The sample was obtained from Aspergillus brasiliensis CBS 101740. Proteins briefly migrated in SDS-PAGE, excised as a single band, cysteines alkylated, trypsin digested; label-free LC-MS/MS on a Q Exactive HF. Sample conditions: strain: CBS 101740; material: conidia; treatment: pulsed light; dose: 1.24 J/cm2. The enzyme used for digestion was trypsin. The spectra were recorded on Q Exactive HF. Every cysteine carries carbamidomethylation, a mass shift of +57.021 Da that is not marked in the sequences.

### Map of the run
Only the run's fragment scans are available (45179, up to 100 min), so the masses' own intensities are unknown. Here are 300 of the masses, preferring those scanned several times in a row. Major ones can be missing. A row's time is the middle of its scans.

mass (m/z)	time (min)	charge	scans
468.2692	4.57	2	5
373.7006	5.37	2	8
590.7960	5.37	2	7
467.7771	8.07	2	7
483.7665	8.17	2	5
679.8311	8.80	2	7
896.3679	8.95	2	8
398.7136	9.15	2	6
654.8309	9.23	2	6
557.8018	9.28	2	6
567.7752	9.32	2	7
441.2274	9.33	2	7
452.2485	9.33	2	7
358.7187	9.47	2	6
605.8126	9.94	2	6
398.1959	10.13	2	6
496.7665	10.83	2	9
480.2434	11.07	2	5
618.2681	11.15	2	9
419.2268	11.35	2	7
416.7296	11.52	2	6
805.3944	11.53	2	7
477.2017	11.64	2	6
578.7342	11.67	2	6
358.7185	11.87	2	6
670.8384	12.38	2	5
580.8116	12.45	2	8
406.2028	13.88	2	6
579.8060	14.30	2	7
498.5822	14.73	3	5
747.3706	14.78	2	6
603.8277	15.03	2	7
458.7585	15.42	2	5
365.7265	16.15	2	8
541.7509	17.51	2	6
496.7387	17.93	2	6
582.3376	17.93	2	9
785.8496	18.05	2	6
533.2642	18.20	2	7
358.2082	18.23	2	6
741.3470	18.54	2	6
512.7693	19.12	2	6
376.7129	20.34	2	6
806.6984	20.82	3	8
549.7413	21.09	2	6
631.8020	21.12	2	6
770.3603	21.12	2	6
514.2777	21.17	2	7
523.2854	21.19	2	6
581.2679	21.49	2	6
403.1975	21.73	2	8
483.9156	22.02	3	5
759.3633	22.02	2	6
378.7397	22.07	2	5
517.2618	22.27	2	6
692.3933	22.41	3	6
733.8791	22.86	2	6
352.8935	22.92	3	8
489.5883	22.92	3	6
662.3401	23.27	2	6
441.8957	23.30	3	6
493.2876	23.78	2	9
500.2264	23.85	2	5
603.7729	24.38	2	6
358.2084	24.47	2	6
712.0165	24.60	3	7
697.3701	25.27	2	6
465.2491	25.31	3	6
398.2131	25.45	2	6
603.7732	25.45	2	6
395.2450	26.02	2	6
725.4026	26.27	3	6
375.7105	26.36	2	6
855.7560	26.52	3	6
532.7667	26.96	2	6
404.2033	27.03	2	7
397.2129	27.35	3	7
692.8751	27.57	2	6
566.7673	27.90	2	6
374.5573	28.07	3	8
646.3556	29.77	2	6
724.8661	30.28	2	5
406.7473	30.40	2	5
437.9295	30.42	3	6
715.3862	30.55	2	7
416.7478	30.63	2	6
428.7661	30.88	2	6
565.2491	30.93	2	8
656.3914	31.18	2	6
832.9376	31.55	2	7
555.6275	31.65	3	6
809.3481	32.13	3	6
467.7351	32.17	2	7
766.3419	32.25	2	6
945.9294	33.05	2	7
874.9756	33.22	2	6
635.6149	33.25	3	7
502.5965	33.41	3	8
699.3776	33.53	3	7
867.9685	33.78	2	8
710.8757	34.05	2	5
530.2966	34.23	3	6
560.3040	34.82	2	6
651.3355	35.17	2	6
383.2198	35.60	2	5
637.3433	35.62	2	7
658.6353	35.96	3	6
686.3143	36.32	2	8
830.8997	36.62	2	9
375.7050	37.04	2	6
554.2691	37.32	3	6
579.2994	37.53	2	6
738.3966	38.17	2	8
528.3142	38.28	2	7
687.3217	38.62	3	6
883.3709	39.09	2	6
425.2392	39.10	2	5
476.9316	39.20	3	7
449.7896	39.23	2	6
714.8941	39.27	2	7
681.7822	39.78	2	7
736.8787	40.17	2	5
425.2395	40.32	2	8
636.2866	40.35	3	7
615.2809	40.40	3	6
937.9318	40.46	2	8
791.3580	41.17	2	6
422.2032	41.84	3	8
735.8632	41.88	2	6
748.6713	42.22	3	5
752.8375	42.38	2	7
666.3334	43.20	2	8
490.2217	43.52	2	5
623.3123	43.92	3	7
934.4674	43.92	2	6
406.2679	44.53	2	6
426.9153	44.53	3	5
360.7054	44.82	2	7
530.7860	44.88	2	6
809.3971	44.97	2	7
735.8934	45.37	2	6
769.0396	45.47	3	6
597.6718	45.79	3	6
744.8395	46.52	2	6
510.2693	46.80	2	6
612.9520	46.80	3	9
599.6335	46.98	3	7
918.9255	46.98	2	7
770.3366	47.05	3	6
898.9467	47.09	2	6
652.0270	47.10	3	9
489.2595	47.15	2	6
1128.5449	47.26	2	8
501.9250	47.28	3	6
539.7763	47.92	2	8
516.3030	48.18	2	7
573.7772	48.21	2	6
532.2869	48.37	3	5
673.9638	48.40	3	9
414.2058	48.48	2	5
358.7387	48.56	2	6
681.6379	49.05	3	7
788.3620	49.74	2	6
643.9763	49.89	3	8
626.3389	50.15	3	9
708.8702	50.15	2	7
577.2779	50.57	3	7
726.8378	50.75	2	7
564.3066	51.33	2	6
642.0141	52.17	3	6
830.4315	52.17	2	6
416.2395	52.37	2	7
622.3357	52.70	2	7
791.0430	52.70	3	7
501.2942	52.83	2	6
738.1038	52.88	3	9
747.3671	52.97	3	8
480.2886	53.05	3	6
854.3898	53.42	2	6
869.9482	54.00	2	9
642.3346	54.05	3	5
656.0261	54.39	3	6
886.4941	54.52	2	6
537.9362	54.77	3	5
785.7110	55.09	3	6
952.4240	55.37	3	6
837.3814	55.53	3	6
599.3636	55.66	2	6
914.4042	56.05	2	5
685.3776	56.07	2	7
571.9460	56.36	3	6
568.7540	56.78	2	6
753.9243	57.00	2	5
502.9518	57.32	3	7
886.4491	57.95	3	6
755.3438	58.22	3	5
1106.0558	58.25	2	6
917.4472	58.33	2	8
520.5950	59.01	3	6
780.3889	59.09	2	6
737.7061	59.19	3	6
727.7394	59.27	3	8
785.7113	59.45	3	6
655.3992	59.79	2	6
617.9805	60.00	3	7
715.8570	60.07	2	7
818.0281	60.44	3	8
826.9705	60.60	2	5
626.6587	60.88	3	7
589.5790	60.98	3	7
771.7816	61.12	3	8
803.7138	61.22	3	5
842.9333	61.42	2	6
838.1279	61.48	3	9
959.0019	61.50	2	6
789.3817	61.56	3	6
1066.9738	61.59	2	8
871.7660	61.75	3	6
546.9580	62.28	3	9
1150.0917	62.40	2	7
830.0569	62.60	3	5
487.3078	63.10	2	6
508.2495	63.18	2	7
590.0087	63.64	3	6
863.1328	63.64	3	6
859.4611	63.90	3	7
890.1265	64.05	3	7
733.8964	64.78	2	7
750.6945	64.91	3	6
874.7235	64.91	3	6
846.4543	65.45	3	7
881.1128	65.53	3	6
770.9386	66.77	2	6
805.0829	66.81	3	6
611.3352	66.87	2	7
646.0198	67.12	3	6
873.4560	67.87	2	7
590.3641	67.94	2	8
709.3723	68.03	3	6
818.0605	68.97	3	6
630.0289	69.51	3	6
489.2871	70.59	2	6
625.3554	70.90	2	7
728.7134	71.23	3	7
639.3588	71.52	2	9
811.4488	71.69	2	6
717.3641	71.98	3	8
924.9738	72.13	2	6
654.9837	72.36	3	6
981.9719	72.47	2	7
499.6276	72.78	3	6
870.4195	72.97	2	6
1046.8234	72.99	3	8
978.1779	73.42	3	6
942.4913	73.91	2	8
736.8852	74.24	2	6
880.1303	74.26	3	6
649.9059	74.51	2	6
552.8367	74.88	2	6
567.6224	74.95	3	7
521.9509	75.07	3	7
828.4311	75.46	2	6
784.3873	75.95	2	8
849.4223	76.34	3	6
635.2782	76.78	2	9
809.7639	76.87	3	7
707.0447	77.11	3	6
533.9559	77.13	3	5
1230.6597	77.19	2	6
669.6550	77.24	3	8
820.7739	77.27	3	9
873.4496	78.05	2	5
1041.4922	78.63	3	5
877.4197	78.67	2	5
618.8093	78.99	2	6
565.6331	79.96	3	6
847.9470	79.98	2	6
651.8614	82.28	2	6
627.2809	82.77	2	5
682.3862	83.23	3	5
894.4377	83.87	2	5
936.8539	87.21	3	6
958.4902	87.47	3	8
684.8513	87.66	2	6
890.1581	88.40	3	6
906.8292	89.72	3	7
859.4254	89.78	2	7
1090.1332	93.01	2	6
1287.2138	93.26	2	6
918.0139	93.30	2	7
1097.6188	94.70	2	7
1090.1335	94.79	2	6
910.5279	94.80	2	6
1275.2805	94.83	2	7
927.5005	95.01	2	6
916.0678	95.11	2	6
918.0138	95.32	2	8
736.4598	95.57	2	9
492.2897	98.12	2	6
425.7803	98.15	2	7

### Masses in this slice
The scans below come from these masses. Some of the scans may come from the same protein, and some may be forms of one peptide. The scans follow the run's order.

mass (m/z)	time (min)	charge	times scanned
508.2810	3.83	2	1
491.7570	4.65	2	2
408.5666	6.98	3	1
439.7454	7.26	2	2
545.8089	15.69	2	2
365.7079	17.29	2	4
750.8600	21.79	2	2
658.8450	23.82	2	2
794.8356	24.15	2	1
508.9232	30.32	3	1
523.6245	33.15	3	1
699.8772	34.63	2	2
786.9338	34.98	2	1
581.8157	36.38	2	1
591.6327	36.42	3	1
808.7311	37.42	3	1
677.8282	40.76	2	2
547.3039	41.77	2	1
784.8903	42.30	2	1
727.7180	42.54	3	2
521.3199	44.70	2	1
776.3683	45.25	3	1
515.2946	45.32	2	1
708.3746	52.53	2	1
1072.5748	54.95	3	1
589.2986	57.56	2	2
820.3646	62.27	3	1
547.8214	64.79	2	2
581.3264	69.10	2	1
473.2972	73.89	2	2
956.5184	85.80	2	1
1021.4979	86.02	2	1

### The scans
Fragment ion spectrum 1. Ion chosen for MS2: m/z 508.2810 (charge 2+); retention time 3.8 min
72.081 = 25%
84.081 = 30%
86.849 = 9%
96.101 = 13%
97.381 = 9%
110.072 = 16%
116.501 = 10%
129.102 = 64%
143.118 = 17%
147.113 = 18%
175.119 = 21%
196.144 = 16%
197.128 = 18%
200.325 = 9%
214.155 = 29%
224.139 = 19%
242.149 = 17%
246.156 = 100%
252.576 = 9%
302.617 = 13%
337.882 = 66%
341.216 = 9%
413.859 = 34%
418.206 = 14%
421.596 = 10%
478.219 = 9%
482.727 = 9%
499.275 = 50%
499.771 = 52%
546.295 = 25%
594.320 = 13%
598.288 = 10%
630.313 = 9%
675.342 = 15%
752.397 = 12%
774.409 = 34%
Candidate peptides:
#1 QLVEKGDAR (high)
Source protein: 26S proteasome regulatory subunit RPN2 (ASPBRDRAFT_605661, A0A1L9UHK3)
Peak assignments: 72.081 (immonium V) | 84.081 (immonium K-17) | 175.119 (y1) | 214.155 (a2) | 224.139 (b2-18) | 242.149 (b2) | 246.156 (y2) | 341.216 (b3) | 418.206 (y4) | 499.275 (precursor-18^2) | 499.771 (precursor-17^2) | 546.295 (y5) | 675.342 (y6) | 752.397 (b7-18) | 774.409 (y7)

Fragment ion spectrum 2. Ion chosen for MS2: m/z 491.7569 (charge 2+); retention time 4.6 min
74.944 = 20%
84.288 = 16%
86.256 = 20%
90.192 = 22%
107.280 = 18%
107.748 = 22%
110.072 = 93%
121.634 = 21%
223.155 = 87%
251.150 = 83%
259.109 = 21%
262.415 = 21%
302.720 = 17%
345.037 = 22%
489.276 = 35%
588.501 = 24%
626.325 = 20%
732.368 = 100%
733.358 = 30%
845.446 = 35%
Candidate peptides:
#1 HIQDASGVR (fairly high)
Source protein: K Homology domain-containing protein (ASPBRDRAFT_124510, A0A1L9UMA1)
Peak assignments: 110.072 (immonium H) | 223.155 (a2) | 251.150 (b2) | 489.276 (y5) | 732.368 (y7) | 845.446 (y8)

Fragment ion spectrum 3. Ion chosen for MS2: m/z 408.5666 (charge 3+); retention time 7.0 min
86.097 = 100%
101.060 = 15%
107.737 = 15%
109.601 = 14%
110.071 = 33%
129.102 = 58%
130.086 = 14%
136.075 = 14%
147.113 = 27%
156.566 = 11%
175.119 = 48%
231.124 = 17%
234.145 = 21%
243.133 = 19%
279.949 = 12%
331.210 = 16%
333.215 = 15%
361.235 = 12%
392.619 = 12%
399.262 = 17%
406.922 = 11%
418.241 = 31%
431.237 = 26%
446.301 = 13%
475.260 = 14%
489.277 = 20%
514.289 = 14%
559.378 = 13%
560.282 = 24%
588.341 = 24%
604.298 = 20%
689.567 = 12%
Candidate peptides:
#1 IKHIQDASGVR (high)
Source protein: K Homology domain-containing protein (ASPBRDRAFT_124510, A0A1L9UMA1)
Peak assignments: 86.097 (immonium L/I) | 110.071 (immonium H) | 175.119 (y1) | 331.210 (y3) | 361.235 (b3-18) | 418.241 (y4) | 489.277 (y5) | 604.298 (y6)

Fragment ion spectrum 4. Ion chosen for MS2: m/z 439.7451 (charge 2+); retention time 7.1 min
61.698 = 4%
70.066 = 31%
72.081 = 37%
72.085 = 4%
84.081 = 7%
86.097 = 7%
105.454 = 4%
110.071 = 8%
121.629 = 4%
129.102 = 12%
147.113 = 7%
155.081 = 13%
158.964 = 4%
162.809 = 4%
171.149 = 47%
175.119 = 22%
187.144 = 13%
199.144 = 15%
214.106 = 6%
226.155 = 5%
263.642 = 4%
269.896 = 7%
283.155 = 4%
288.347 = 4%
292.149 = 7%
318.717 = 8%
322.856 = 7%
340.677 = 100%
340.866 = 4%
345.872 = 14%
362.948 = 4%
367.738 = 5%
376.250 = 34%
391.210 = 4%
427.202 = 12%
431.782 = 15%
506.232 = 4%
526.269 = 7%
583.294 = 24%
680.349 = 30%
Candidate peptides:
#1 VVPGVHDR (high)
Source protein: K Homology domain-containing protein (ASPBRDRAFT_124510, A0A1L9UMA1)
Peak assignments: 70.066 (immonium P) | 72.081 (immonium V) | 110.071 (immonium H) | 155.081 (internal PG) | 171.149 (a2) | 175.119 (y1) | 199.144 (b2) | 263.642 (y4^2) | 292.149 (y5^2) | 340.677 (y6^2) | 391.210 (internal PGVH) | 427.202 (y3) | 506.232 (internal PGVHD) | 526.269 (y4) | 583.294 (y5) | 680.349 (y6)

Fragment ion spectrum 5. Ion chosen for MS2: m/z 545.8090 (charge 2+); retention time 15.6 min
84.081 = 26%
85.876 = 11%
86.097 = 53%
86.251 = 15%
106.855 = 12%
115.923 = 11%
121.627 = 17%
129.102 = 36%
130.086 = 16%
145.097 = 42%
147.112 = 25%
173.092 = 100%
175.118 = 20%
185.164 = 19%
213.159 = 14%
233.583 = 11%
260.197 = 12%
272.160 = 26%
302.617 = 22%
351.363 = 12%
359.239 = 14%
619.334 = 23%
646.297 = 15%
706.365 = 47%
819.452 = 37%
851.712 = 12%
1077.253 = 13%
Candidate peptides:
#1 TAVLSTTAQAK (high)
Source protein: 26S proteasome regulatory subunit RPN2 (ASPBRDRAFT_605661, A0A1L9UHK3)
Peak assignments: 84.081 (immonium K-17) | 86.097 (immonium L/I) | 129.102 (y1-18) | 130.086 (y1-17) | 145.097 (a2) | 147.112 (y1) | 173.092 (b2) | 185.164 (internal VL-28) | 213.159 (internal VL) | 272.160 (b3) | 619.334 (y6) | 706.365 (y7) | 819.452 (y8)

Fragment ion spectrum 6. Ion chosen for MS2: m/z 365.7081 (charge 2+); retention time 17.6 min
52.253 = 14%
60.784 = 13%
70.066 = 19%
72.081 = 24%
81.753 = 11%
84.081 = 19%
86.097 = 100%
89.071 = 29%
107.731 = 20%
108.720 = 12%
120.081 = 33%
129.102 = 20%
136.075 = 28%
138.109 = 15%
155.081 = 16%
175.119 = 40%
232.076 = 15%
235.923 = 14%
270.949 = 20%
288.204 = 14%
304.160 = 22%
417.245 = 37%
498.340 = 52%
Candidate peptides: none found

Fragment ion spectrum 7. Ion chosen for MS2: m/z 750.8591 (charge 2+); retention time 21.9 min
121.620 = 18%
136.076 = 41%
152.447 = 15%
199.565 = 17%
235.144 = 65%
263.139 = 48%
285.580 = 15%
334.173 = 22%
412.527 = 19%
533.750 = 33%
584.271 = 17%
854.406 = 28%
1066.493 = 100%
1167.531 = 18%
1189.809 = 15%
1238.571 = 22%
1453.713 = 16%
Candidate peptides:
#1 VYATPDQDIEHGR (fairly high)
Source protein: Aminopeptidase (ASPBRDRAFT_55767, A0A1L9UHS6)
Peak assignments: 136.076 (immonium Y) | 235.144 (a2) | 263.139 (b2) | 334.173 (b3) | 533.750 (y9^2) | 584.271 (y10^2) | 854.406 (y7) | 1066.493 (y9) | 1167.531 (y10) | 1238.571 (y11)

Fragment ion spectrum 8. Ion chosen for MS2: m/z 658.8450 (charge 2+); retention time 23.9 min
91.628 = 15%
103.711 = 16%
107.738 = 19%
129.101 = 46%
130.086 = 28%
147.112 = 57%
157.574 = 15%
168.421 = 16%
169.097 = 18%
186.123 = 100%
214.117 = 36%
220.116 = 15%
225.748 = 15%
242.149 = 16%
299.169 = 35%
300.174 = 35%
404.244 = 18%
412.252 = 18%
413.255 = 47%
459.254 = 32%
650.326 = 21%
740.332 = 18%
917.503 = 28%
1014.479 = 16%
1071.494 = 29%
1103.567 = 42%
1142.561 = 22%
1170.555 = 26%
Candidate peptides:
#1 NVADLRDETGVK (high)
Source protein: K Homology domain-containing protein (ASPBRDRAFT_124510, A0A1L9UMA1)
Peak assignments: 129.101 (y1-18) | 130.086 (y1-17) | 147.112 (y1) | 186.123 (a2) | 214.117 (b2) | 404.244 (y4) | 459.254 (y8^2) | 650.326 (precursor-17^2) | 917.503 (y8) | 1014.479 (b9) | 1071.494 (b10) | 1103.567 (y10) | 1170.555 (b11)

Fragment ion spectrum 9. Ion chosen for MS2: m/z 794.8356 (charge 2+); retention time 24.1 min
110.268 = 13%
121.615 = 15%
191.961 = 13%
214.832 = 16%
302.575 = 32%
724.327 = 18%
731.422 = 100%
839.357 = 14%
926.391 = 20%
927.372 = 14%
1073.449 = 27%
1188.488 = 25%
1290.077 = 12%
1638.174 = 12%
Candidate peptides:
#1 TGNGADFSDQSGGYGR (fairly high)
Source protein: K Homology domain-containing protein (ASPBRDRAFT_124510, A0A1L9UMA1)
Peak assignments: 724.327 (y7) | 839.357 (y8) | 926.391 (y9) | 1073.449 (y10) | 1188.488 (y11)

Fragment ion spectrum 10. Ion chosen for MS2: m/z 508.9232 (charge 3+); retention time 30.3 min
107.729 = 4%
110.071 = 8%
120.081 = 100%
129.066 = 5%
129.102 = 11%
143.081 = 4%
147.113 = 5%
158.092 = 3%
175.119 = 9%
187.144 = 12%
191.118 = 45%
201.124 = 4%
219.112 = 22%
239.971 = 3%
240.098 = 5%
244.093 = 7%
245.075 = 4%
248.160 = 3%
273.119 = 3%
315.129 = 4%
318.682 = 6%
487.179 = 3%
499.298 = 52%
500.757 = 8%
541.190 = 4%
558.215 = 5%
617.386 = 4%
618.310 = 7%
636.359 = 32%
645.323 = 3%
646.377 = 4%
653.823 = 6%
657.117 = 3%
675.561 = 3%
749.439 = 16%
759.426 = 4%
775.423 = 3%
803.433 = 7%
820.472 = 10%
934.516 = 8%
Candidate peptides:
#1 FAAGDENAIHPNIR (high)
Source protein: Aminopeptidase (ASPBRDRAFT_55767, A0A1L9UHS6)
Peak assignments: 110.071 (immonium H) | 120.081 (immonium F) | 129.066 (internal AG) | 143.081 (internal AA) | 158.092 (y1-17) | 175.119 (y1) | 191.118 (a2) | 219.112 (b2) | 244.093 (internal EN) | 245.075 (internal DE) | 315.129 (internal ENA) | 318.682 (y5^2) | 499.298 (y4) | 618.310 (y11^2) | 636.359 (y5) | 645.323 (y12-17^2) | 653.823 (y12^2) | 749.439 (y6) | 820.472 (y7) | 934.516 (y8)

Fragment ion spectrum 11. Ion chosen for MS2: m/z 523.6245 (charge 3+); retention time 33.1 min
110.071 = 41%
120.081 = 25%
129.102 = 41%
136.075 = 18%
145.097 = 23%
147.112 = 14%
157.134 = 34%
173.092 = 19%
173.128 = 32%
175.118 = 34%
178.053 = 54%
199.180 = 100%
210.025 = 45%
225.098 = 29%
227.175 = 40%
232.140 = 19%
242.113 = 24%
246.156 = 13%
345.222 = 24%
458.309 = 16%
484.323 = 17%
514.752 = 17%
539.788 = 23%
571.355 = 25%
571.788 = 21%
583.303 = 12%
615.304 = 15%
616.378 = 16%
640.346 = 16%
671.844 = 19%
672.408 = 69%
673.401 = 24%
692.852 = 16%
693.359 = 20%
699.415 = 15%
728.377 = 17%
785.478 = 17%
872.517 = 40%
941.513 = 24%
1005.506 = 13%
Candidate peptides:
#1 LLISHNQM[Oxidation]GTIIGR (high)
Source protein: K Homology domain-containing protein (ASPBRDRAFT_124510, A0A1L9UMA1)
Peak assignments: 110.071 (immonium H) | 175.118 (y1) | 199.180 (a2) | 227.175 (b2) | 232.140 (y2) | 345.222 (y3) | 458.309 (y4) | 539.788 (y10-64^2) | 571.788 (y10^2) | 583.303 (y11-64^2) | 615.304 (y11^2) | 616.378 (y6) | 671.844 (y12^2) | 699.415 (y7-64) | 728.377 (y13^2) | 941.513 (y9-64) | 1005.506 (y9)

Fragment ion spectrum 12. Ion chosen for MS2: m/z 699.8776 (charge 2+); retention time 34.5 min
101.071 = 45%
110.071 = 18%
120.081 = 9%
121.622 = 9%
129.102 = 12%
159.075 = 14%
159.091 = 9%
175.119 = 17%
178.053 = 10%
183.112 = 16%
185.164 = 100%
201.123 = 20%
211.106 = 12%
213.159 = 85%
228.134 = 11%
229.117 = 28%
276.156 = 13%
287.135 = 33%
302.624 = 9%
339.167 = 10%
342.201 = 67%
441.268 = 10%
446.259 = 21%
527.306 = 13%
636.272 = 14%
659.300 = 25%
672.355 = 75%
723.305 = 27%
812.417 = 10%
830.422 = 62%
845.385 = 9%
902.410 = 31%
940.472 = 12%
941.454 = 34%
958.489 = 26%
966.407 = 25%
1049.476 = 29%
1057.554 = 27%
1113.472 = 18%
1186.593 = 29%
Candidate peptides:
#1 IVEVQGTPEGIEK (high)
Source protein: K Homology domain-containing protein (ASPBRDRAFT_124510, A0A1L9UMA1)
Peak assignments: 101.071 (immonium Q) | 129.102 (y1-18) | 159.075 (internal GT) | 185.164 (a2) | 201.123 (internal VE-28) | 211.106 (internal VE-18) | 213.159 (b2) | 228.134 (internal VQ) | 229.117 (internal VE) | 276.156 (y2) | 287.135 (internal QGT) | 342.201 (b3) | 441.268 (b4) | 446.259 (y4) | 672.355 (y6) | 812.417 (y8-18) | 830.422 (y8) | 940.472 (y9-18) | 941.454 (y9-17) | 958.489 (y9) | 1057.554 (y10) | 1186.593 (y11)

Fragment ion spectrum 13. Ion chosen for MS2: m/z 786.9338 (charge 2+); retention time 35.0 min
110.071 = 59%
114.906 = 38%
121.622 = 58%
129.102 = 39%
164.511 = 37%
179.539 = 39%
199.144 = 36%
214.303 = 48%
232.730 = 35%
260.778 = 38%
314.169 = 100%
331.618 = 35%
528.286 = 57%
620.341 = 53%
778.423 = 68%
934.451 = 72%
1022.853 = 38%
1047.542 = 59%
Candidate peptides:
#1 VVDVLLDEKTSGAAR (fairly high)
Source protein: Aminopeptidase (ASPBRDRAFT_55767, A0A1L9UHS6)
Peak assignments: 199.144 (b2) | 314.169 (b3) | 778.423 (precursor-17^2) | 934.451 (y9) | 1047.542 (y10)

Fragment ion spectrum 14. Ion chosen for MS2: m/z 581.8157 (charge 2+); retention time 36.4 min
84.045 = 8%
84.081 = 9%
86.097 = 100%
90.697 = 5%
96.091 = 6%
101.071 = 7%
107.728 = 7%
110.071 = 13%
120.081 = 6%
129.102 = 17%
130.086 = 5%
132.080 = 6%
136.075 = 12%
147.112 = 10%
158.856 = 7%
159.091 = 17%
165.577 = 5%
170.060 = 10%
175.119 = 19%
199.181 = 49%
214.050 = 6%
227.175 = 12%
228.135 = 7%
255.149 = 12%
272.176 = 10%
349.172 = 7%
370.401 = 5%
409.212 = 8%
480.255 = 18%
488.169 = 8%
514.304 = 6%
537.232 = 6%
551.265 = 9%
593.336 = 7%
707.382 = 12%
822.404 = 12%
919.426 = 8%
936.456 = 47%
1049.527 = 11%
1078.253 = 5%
Candidate peptides:
#1 ILNDNIAYAR (high)
Source protein: Nucleolar protein 58 (ASPBRDRAFT_116204, A0A1L9UW21)
Peak assignments: 86.097 (immonium L/I) | 136.075 (immonium Y) | 175.119 (y1) | 199.181 (a2) | 227.175 (b2) | 228.135 (internal LN) | 409.212 (y3) | 480.255 (y4) | 593.336 (y5) | 707.382 (y6) | 822.404 (y7) | 919.426 (y8-17) | 936.456 (y8) | 1049.527 (y9)

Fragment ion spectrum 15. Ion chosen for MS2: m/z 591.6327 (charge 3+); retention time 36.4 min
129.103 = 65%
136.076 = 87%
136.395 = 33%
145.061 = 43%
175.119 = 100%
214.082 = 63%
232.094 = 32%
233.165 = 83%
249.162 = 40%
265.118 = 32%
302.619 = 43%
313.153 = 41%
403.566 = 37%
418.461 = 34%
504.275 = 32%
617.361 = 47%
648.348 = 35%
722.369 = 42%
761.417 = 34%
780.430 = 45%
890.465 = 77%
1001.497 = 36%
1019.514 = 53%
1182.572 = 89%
Candidate peptides:
#1 SGSVFIYEENSSGIKR (fairly high)
Source protein: Camp independent regulatory protein (ASPBRDRAFT_198711, A0A1L9UBS1)
Peak assignments: 136.076 (immonium Y) | 145.061 (b2) | 175.119 (y1) | 214.082 (b3-18) | 232.094 (b3) | 313.153 (b4-18) | 890.465 (y8) | 1001.497 (y9-18) | 1019.514 (y9) | 1182.572 (y10)

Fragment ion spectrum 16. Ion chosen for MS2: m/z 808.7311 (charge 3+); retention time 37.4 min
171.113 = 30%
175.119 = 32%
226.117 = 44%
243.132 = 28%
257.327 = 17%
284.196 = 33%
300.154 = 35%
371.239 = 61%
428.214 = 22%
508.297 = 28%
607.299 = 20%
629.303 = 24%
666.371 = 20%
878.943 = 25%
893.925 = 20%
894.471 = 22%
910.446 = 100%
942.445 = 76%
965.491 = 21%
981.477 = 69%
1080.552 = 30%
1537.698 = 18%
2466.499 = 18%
Candidate peptides:
#1 GLLEGAPQM[Oxidation]GM[Oxidation]GGIVSNNGTHPVR (fairly high)
Source protein: K Homology domain-containing protein (ASPBRDRAFT_124510, A0A1L9UMA1)
Peak assignments: 171.113 (b2) | 175.119 (y1) | 226.117 (internal PQ) | 243.132 (internal LE) | 284.196 (b3) | 300.154 (internal LEG) | 371.239 (y3) | 508.297 (y4) | 666.371 (y6) | 893.925 (y17^2) | 910.446 (y18-64^2) | 942.445 (y18^2) | 981.477 (y9) | 1080.552 (y10)

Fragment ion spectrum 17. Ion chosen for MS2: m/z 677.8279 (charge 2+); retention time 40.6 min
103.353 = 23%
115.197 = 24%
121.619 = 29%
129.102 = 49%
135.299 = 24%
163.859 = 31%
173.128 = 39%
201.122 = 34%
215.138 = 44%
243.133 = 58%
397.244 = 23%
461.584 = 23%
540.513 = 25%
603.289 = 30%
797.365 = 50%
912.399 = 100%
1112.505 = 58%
Candidate peptides:
#1 LETVDTTSFEGR (fairly high)
Source protein: Thymocyte nuclear protein 1 (ASPBRDRAFT_605147, A0A1L9UHX2)
Peak assignments: 173.128 (internal TV-28) | 201.122 (internal TV) | 215.138 (a2) | 243.133 (b2) | 797.365 (y7) | 912.399 (y8) | 1112.505 (y10)

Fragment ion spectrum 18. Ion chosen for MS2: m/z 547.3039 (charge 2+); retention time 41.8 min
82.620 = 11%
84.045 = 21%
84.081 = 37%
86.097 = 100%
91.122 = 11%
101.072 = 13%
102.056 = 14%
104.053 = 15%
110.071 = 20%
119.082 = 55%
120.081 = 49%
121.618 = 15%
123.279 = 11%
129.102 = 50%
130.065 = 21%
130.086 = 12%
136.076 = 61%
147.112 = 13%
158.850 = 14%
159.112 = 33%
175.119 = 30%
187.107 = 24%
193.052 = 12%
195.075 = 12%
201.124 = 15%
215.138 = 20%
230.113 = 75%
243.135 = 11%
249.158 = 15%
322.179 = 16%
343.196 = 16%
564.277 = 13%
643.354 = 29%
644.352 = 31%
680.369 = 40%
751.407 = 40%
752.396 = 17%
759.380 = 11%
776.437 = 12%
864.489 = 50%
Candidate peptides:
#1 TQLAGYLTAR (fairly high)
Source protein: Nucleolar protein 58 (ASPBRDRAFT_116204, A0A1L9UW21)
Peak assignments: 84.045 (immonium Q-17) | 86.097 (immonium L/I) | 101.072 (immonium Q) | 136.076 (immonium Y) | 175.119 (y1) | 230.113 (b2) | 343.196 (b3) | 680.369 (y6) | 751.407 (y7) | 864.489 (y8)

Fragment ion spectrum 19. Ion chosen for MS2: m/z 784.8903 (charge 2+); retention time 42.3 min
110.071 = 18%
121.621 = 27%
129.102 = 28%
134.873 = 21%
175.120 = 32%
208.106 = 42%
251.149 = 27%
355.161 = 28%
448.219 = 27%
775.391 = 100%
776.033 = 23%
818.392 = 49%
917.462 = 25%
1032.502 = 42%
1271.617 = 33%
Candidate peptides:
#1 QPAPAADVAESLQDR as its M+1 isotope (fairly high)
Source protein: 26S proteasome regulatory subunit RPN2 (ASPBRDRAFT_605661, A0A1L9UHK3)
Peak assignments: 175.120 (y1) | 208.106 (b2-18) | 355.161 (internal PAAD) | 448.219 (b5-17) | 775.391 (precursor-18^2) | 818.392 (y7) | 917.462 (y8) | 1032.502 (y9) | 1271.617 (y12)

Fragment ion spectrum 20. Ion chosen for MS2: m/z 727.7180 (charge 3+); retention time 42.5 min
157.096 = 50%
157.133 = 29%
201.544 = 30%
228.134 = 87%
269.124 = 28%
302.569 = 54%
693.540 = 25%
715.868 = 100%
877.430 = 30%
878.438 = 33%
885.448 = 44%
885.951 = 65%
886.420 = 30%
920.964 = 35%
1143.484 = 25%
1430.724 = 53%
Candidate peptides:
#1 GVAIAPNGAPQAQKFEINEAR (fairly high)
Source protein: Nucleolar protein 58 (ASPBRDRAFT_116204, A0A1L9UW21)
Peak assignments: 157.096 (b2) | 228.134 (b3) | 269.124 (internal PNG) | 715.868 (y12^2) | 878.438 (y7) | 885.448 (y16^2) | 885.951 (y16^2 M+1) | 920.964 (y17^2) | 1430.724 (y12)

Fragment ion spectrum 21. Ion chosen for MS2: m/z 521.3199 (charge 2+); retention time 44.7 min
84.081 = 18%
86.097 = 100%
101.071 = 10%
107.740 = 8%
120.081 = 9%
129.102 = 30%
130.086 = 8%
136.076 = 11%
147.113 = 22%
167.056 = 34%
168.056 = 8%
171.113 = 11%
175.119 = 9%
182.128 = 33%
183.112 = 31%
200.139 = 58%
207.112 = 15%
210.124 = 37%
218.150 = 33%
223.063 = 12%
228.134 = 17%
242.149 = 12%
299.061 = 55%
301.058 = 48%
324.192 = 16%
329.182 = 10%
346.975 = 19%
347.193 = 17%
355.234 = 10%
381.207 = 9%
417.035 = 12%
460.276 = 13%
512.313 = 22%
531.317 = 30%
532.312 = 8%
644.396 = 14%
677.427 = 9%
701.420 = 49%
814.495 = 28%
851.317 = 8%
Candidate peptides:
#1 QVIGIAIEAK (high)
Source protein: 26S proteasome regulatory subunit RPN2 (ASPBRDRAFT_605661, A0A1L9UHK3)
Peak assignments: 84.081 (immonium K-17) | 86.097 (immonium L/I) | 101.071 (a1) | 129.102 (y1-18) | 130.086 (y1-17) | 147.113 (y1) | 171.113 (internal IG) | 200.139 (a2) | 210.124 (b2-18) | 218.150 (y2) | 228.134 (b2) | 242.149 (internal GIA) | 324.192 (b3-17) | 329.182 (y3-18) | 347.193 (y3) | 355.234 (internal IGIA) | 460.276 (y4) | 512.313 (precursor-18^2) | 531.317 (y5) | 644.396 (y6) | 701.420 (y7)

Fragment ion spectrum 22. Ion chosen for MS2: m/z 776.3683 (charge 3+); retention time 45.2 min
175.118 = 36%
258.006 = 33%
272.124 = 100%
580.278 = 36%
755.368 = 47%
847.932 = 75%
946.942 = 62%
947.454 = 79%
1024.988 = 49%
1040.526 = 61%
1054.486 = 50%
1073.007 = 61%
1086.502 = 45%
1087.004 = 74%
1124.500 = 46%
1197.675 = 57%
Candidate peptides: unassigned

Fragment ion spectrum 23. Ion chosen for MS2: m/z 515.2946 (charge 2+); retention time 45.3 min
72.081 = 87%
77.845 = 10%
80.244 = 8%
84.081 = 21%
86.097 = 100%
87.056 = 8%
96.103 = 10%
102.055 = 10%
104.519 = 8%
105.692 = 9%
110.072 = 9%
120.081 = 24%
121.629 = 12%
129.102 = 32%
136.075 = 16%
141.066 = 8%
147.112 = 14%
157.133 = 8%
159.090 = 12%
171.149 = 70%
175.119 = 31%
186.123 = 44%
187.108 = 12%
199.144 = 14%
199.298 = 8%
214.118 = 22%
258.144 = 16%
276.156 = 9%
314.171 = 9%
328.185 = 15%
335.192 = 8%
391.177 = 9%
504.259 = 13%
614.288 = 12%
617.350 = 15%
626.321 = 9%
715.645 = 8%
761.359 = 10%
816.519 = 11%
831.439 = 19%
Relative to scan 13, this peptide measures about 543.28 Da lighter. Shared peaks include scan 13's b2 and b3. Moved by the same mass: that scan's y9 to 391.177 (y3 here), y10 to 504.259 (y4 here).
Candidate peptides:
#1 VVDVLLDEK (high)
Source protein: Aminopeptidase (ASPBRDRAFT_55767, A0A1L9UHS6)
Peak assignments: 72.081 (immonium V) | 84.081 (immonium K-17) | 86.097 (immonium L/I) | 102.055 (immonium E) | 129.102 (y1-18) | 147.112 (y1) | 171.149 (a2) | 199.144 (b2) | 258.144 (y2-18) | 276.156 (y2) | 314.171 (b3) | 328.185 (internal DVL) | 391.177 (y3) | 504.259 (y4) | 617.350 (y5) | 831.439 (y7)

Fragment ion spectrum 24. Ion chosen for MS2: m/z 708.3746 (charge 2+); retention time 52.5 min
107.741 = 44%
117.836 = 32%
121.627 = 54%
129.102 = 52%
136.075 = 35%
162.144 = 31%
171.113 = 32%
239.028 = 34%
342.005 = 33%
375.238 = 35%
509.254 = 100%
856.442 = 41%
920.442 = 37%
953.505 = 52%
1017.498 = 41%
Candidate peptides:
#1 GLLNPPSM[Oxidation]VDSLR as its M+1 isotope (fairly high)
Source protein: Camp independent regulatory protein (ASPBRDRAFT_198711, A0A1L9UBS1)
Peak assignments: 171.113 (b2) | 375.238 (y3) | 509.254 (y9^2) | 920.442 (y8) | 953.505 (y9-64) | 1017.498 (y9)

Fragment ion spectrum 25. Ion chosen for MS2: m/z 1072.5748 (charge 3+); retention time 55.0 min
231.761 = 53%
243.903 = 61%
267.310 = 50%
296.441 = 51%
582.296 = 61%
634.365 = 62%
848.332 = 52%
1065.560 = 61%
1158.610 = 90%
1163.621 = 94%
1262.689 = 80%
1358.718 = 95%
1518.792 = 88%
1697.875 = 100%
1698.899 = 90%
Candidate peptides:
#1 IHNAVVSSQGAVVAANPEISLNQEQQVATIK (low)
Source protein: Aminopeptidase (ASPBRDRAFT_55767, A0A1L9UHS6), if the peptide is right
Peak assignments: 634.365 (b6) | 1158.610 (y10) | 1163.621 (b12) | 1262.689 (b13) | 1358.718 (y12) | 1518.792 (b16) | 1697.875 (y15)

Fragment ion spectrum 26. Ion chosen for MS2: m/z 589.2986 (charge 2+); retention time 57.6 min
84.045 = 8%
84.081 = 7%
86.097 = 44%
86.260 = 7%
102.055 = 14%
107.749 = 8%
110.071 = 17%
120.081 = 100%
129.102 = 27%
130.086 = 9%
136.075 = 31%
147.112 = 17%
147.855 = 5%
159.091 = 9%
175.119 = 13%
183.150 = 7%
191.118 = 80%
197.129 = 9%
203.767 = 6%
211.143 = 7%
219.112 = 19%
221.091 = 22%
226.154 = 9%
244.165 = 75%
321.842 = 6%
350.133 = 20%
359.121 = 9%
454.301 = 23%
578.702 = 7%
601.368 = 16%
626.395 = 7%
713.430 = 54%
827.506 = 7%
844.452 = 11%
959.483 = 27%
Candidate peptides:
#1 AFDNEFPLPK (high)
Source protein: Aminopeptidase (ASPBRDRAFT_55767, A0A1L9UHS6)
Peak assignments: 84.045 (immonium E-18) | 84.081 (immonium K-17) | 86.097 (immonium L/I) | 102.055 (immonium E) | 120.081 (immonium F) | 129.102 (y1-18) | 130.086 (y1-17) | 147.112 (y1) | 183.150 (internal PL-28) | 191.118 (a2) | 211.143 (internal PL) | 219.112 (b2) | 226.154 (y2-18) | 244.165 (y2) | 359.121 (internal DNE) | 454.301 (y4) | 601.368 (y5) | 844.452 (y7) | 959.483 (y8)

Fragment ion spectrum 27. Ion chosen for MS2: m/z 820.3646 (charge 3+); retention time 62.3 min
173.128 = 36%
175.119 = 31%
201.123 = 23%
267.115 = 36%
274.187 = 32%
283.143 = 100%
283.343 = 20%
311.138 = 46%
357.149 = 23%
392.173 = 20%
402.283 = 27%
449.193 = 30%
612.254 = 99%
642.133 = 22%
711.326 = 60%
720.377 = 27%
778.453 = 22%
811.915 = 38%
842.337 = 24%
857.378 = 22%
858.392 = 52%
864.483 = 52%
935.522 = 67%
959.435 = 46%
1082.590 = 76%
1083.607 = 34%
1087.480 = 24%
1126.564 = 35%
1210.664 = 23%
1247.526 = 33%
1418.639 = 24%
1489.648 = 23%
Candidate peptides: no confident match

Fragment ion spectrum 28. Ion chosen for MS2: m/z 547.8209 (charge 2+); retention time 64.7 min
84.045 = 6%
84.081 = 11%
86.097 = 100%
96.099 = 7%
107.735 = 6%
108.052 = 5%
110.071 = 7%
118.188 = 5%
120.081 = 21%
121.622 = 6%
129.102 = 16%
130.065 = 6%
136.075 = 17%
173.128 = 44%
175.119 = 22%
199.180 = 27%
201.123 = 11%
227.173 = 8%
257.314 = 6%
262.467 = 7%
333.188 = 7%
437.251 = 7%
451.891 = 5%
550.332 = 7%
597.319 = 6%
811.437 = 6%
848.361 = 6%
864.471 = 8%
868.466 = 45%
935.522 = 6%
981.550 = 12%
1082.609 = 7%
Candidate peptides:
#1 ILGNFLVYR (high)
Source protein: Camp independent regulatory protein (ASPBRDRAFT_198711, A0A1L9UBS1)
Peak assignments: 86.097 (immonium L/I) | 120.081 (immonium F) | 136.075 (immonium Y) | 175.119 (y1) | 199.180 (a2) | 227.173 (b2) | 437.251 (y3) | 550.332 (y4) | 811.437 (y6) | 868.466 (y7) | 981.550 (y8)

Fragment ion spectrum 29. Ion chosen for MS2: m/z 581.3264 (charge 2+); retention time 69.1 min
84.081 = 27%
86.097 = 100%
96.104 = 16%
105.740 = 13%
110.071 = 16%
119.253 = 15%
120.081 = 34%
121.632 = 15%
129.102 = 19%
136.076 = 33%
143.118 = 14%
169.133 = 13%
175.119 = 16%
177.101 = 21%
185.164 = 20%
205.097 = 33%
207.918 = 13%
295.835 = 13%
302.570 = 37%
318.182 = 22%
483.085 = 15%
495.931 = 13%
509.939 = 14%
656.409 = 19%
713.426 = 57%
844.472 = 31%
Candidate peptides:
#1 GFLMGPSLALR (high)
Source protein: adenine phosphoribosyltransferase (ASPBRDRAFT_137653, A0A1L9U4L1)
Peak assignments: 86.097 (immonium L/I) | 120.081 (immonium F) | 175.119 (y1) | 177.101 (a2) | 205.097 (b2) | 318.182 (b3) | 656.409 (y6) | 713.426 (y7) | 844.472 (y8)

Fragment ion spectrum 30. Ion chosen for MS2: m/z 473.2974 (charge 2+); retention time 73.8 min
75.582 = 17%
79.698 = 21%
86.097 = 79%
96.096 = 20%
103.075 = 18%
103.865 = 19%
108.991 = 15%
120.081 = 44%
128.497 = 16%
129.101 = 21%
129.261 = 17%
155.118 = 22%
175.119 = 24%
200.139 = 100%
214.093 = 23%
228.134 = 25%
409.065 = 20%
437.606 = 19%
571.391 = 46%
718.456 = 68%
Candidate peptides:
#1 NLFAIVLR (fairly high)
Source protein: Annexin (ASPBRDRAFT_38696, A0A1L9UX60)
Peak assignments: 86.097 (immonium L/I) | 120.081 (immonium F) | 175.119 (y1) | 200.139 (a2) | 228.134 (b2) | 571.391 (y5) | 718.456 (y6)

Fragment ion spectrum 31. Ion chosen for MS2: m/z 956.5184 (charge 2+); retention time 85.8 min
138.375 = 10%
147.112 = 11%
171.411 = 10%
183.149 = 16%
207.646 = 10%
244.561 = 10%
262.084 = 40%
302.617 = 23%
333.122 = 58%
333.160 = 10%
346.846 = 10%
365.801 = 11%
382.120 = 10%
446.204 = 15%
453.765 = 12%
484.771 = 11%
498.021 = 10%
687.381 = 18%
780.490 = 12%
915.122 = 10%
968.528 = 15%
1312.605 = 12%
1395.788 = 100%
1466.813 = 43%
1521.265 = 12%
Candidate peptides:
#1 M[Oxidation]NAIAPNLTALVGDLVGAR (fairly high)
Source protein: Nucleolar protein 58 (ASPBRDRAFT_116204, A0A1L9UW21)
Peak assignments: 262.084 (b2) | 333.122 (b3) | 446.204 (b4) | 687.381 (y7) | 1395.788 (y14) | 1466.813 (y15)

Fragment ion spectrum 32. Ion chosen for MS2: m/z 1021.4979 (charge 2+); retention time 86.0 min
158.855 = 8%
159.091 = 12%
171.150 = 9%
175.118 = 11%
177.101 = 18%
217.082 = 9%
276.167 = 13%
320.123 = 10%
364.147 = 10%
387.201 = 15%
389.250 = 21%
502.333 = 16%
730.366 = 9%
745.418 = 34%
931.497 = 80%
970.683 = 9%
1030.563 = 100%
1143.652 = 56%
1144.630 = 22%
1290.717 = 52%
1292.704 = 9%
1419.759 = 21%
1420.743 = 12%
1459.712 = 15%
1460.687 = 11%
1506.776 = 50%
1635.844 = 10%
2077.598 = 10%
Candidate peptides:
#1 GFDSESEFIVWNEILTR (high)
Source protein: Aminopeptidase (ASPBRDRAFT_55767, A0A1L9UHS6)
Peak assignments: 159.091 (immonium W) | 175.118 (y1) | 177.101 (a2) | 217.082 (internal SE) | 276.167 (y2) | 320.123 (b3) | 364.147 (internal SEF) | 389.250 (y3) | 502.333 (y4) | 745.418 (y6) | 931.497 (y7) | 1030.563 (y8) | 1143.652 (y9) | 1290.717 (y10) | 1419.759 (y11) | 1635.844 (y13)

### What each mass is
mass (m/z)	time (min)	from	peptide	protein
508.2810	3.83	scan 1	QLVEKGDAR	26S proteasome regulatory subunit RPN2 (A0A1L9UHK3)
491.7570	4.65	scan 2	HIQDASGVR	K Homology domain-containing protein (A0A1L9UMA1)
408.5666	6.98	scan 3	IKHIQDASGVR	K Homology domain-containing protein (A0A1L9UMA1)
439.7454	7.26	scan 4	VVPGVHDR	K Homology domain-containing protein (A0A1L9UMA1)
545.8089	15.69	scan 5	TAVLSTTAQAK	26S proteasome regulatory subunit RPN2 (A0A1L9UHK3)
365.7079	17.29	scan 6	unknown	-
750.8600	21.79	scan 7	VYATPDQDIEHGR	Aminopeptidase (A0A1L9UHS6)
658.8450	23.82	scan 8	NVADLRDETGVK	K Homology domain-containing protein (A0A1L9UMA1)
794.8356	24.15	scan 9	TGNGADFSDQSGGYGR	K Homology domain-containing protein (A0A1L9UMA1)
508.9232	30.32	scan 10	FAAGDENAIHPNIR	Aminopeptidase (A0A1L9UHS6)
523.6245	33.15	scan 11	LLISHNQM[Oxidation]GTIIGR	K Homology domain-containing protein (A0A1L9UMA1)
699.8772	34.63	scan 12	IVEVQGTPEGIEK	K Homology domain-containing protein (A0A1L9UMA1)
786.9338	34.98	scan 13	VVDVLLDEKTSGAAR	Aminopeptidase (A0A1L9UHS6)
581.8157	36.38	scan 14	ILNDNIAYAR	Nucleolar protein 58 (A0A1L9UW21)
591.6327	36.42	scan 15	SGSVFIYEENSSGIKR	Camp independent regulatory protein (A0A1L9UBS1)
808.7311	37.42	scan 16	GLLEGAPQM[Oxidation]GM[Oxidation]GGIVSNNGTHPVR	K Homology domain-containing protein (A0A1L9UMA1)
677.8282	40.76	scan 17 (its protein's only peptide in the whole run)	LETVDTTSFEGR	Thymocyte nuclear protein 1 (A0A1L9UHX2) (rests on one peptide)
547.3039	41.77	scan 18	TQLAGYLTAR	Nucleolar protein 58 (A0A1L9UW21)
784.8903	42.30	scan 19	QPAPAADVAESLQDR as its M+1 isotope	26S proteasome regulatory subunit RPN2 (A0A1L9UHK3)
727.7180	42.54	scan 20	GVAIAPNGAPQAQKFEINEAR	Nucleolar protein 58 (A0A1L9UW21)
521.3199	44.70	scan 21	QVIGIAIEAK	26S proteasome regulatory subunit RPN2 (A0A1L9UHK3)
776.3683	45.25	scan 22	unknown	-
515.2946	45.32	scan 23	VVDVLLDEK	Aminopeptidase (A0A1L9UHS6)
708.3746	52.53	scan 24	GLLNPPSM[Oxidation]VDSLR as its M+1 isotope	Camp independent regulatory protein (A0A1L9UBS1)
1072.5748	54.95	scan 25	IHNAVVSSQGAVVAANPEISLNQEQQVATIK (uncertain)	Aminopeptidase (A0A1L9UHS6), if the peptide is right
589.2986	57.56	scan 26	AFDNEFPLPK	Aminopeptidase (A0A1L9UHS6)
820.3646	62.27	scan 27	unknown	-
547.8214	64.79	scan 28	ILGNFLVYR	Camp independent regulatory protein (A0A1L9UBS1)
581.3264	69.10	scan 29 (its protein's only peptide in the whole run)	GFLMGPSLALR	adenine phosphoribosyltransferase (A0A1L9U4L1) (rests on one peptide)
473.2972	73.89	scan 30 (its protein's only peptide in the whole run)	NLFAIVLR	Annexin (A0A1L9UX60) (rests on one peptide)
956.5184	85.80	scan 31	M[Oxidation]NAIAPNLTALVGDLVGAR	Nucleolar protein 58 (A0A1L9UW21)
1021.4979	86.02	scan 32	GFDSESEFIVWNEILTR	Aminopeptidase (A0A1L9UHS6)

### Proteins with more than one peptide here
- Scans 1, 5, 19 and 21: 4 peptides of 26S proteasome regulatory subunit RPN2 (ASPBRDRAFT_605661, A0A1L9UHK3). These scans cover residues 221-230, 315-323, 923-933 and 1084-1098 of its 1156 residues.
- Scans 2, 3, 4, 8, 9, 11, 12 and 16: 8 peptides of K Homology domain-containing protein (ASPBRDRAFT_124510, A0A1L9UMA1). These scans cover residues 64-75, 81-88, 109-146, 151-161, 176-188 and 243-258 of its 360 residues.
- Scans 7, 10, 13, 23, 26 and 32: 6 peptides of Aminopeptidase (ASPBRDRAFT_55767, A0A1L9UHS6). These scans cover residues 234-246, 262-271, 295-309, 602-618 and 694-707 of its 881 residues. Scan 25 may belong here too.
- Scans 14, 18, 20 and 31: 4 peptides of Nucleolar protein 58 (ASPBRDRAFT_116204, A0A1L9UW21). These scans cover residues 200-209, 272-300 and 417-437 of its 581 residues.
- Scans 15, 24 and 28: 3 peptides of Camp independent regulatory protein (ASPBRDRAFT_198711, A0A1L9UBS1). These scans cover residues 53-68, 80-88 and 195-207 of its 475 residues.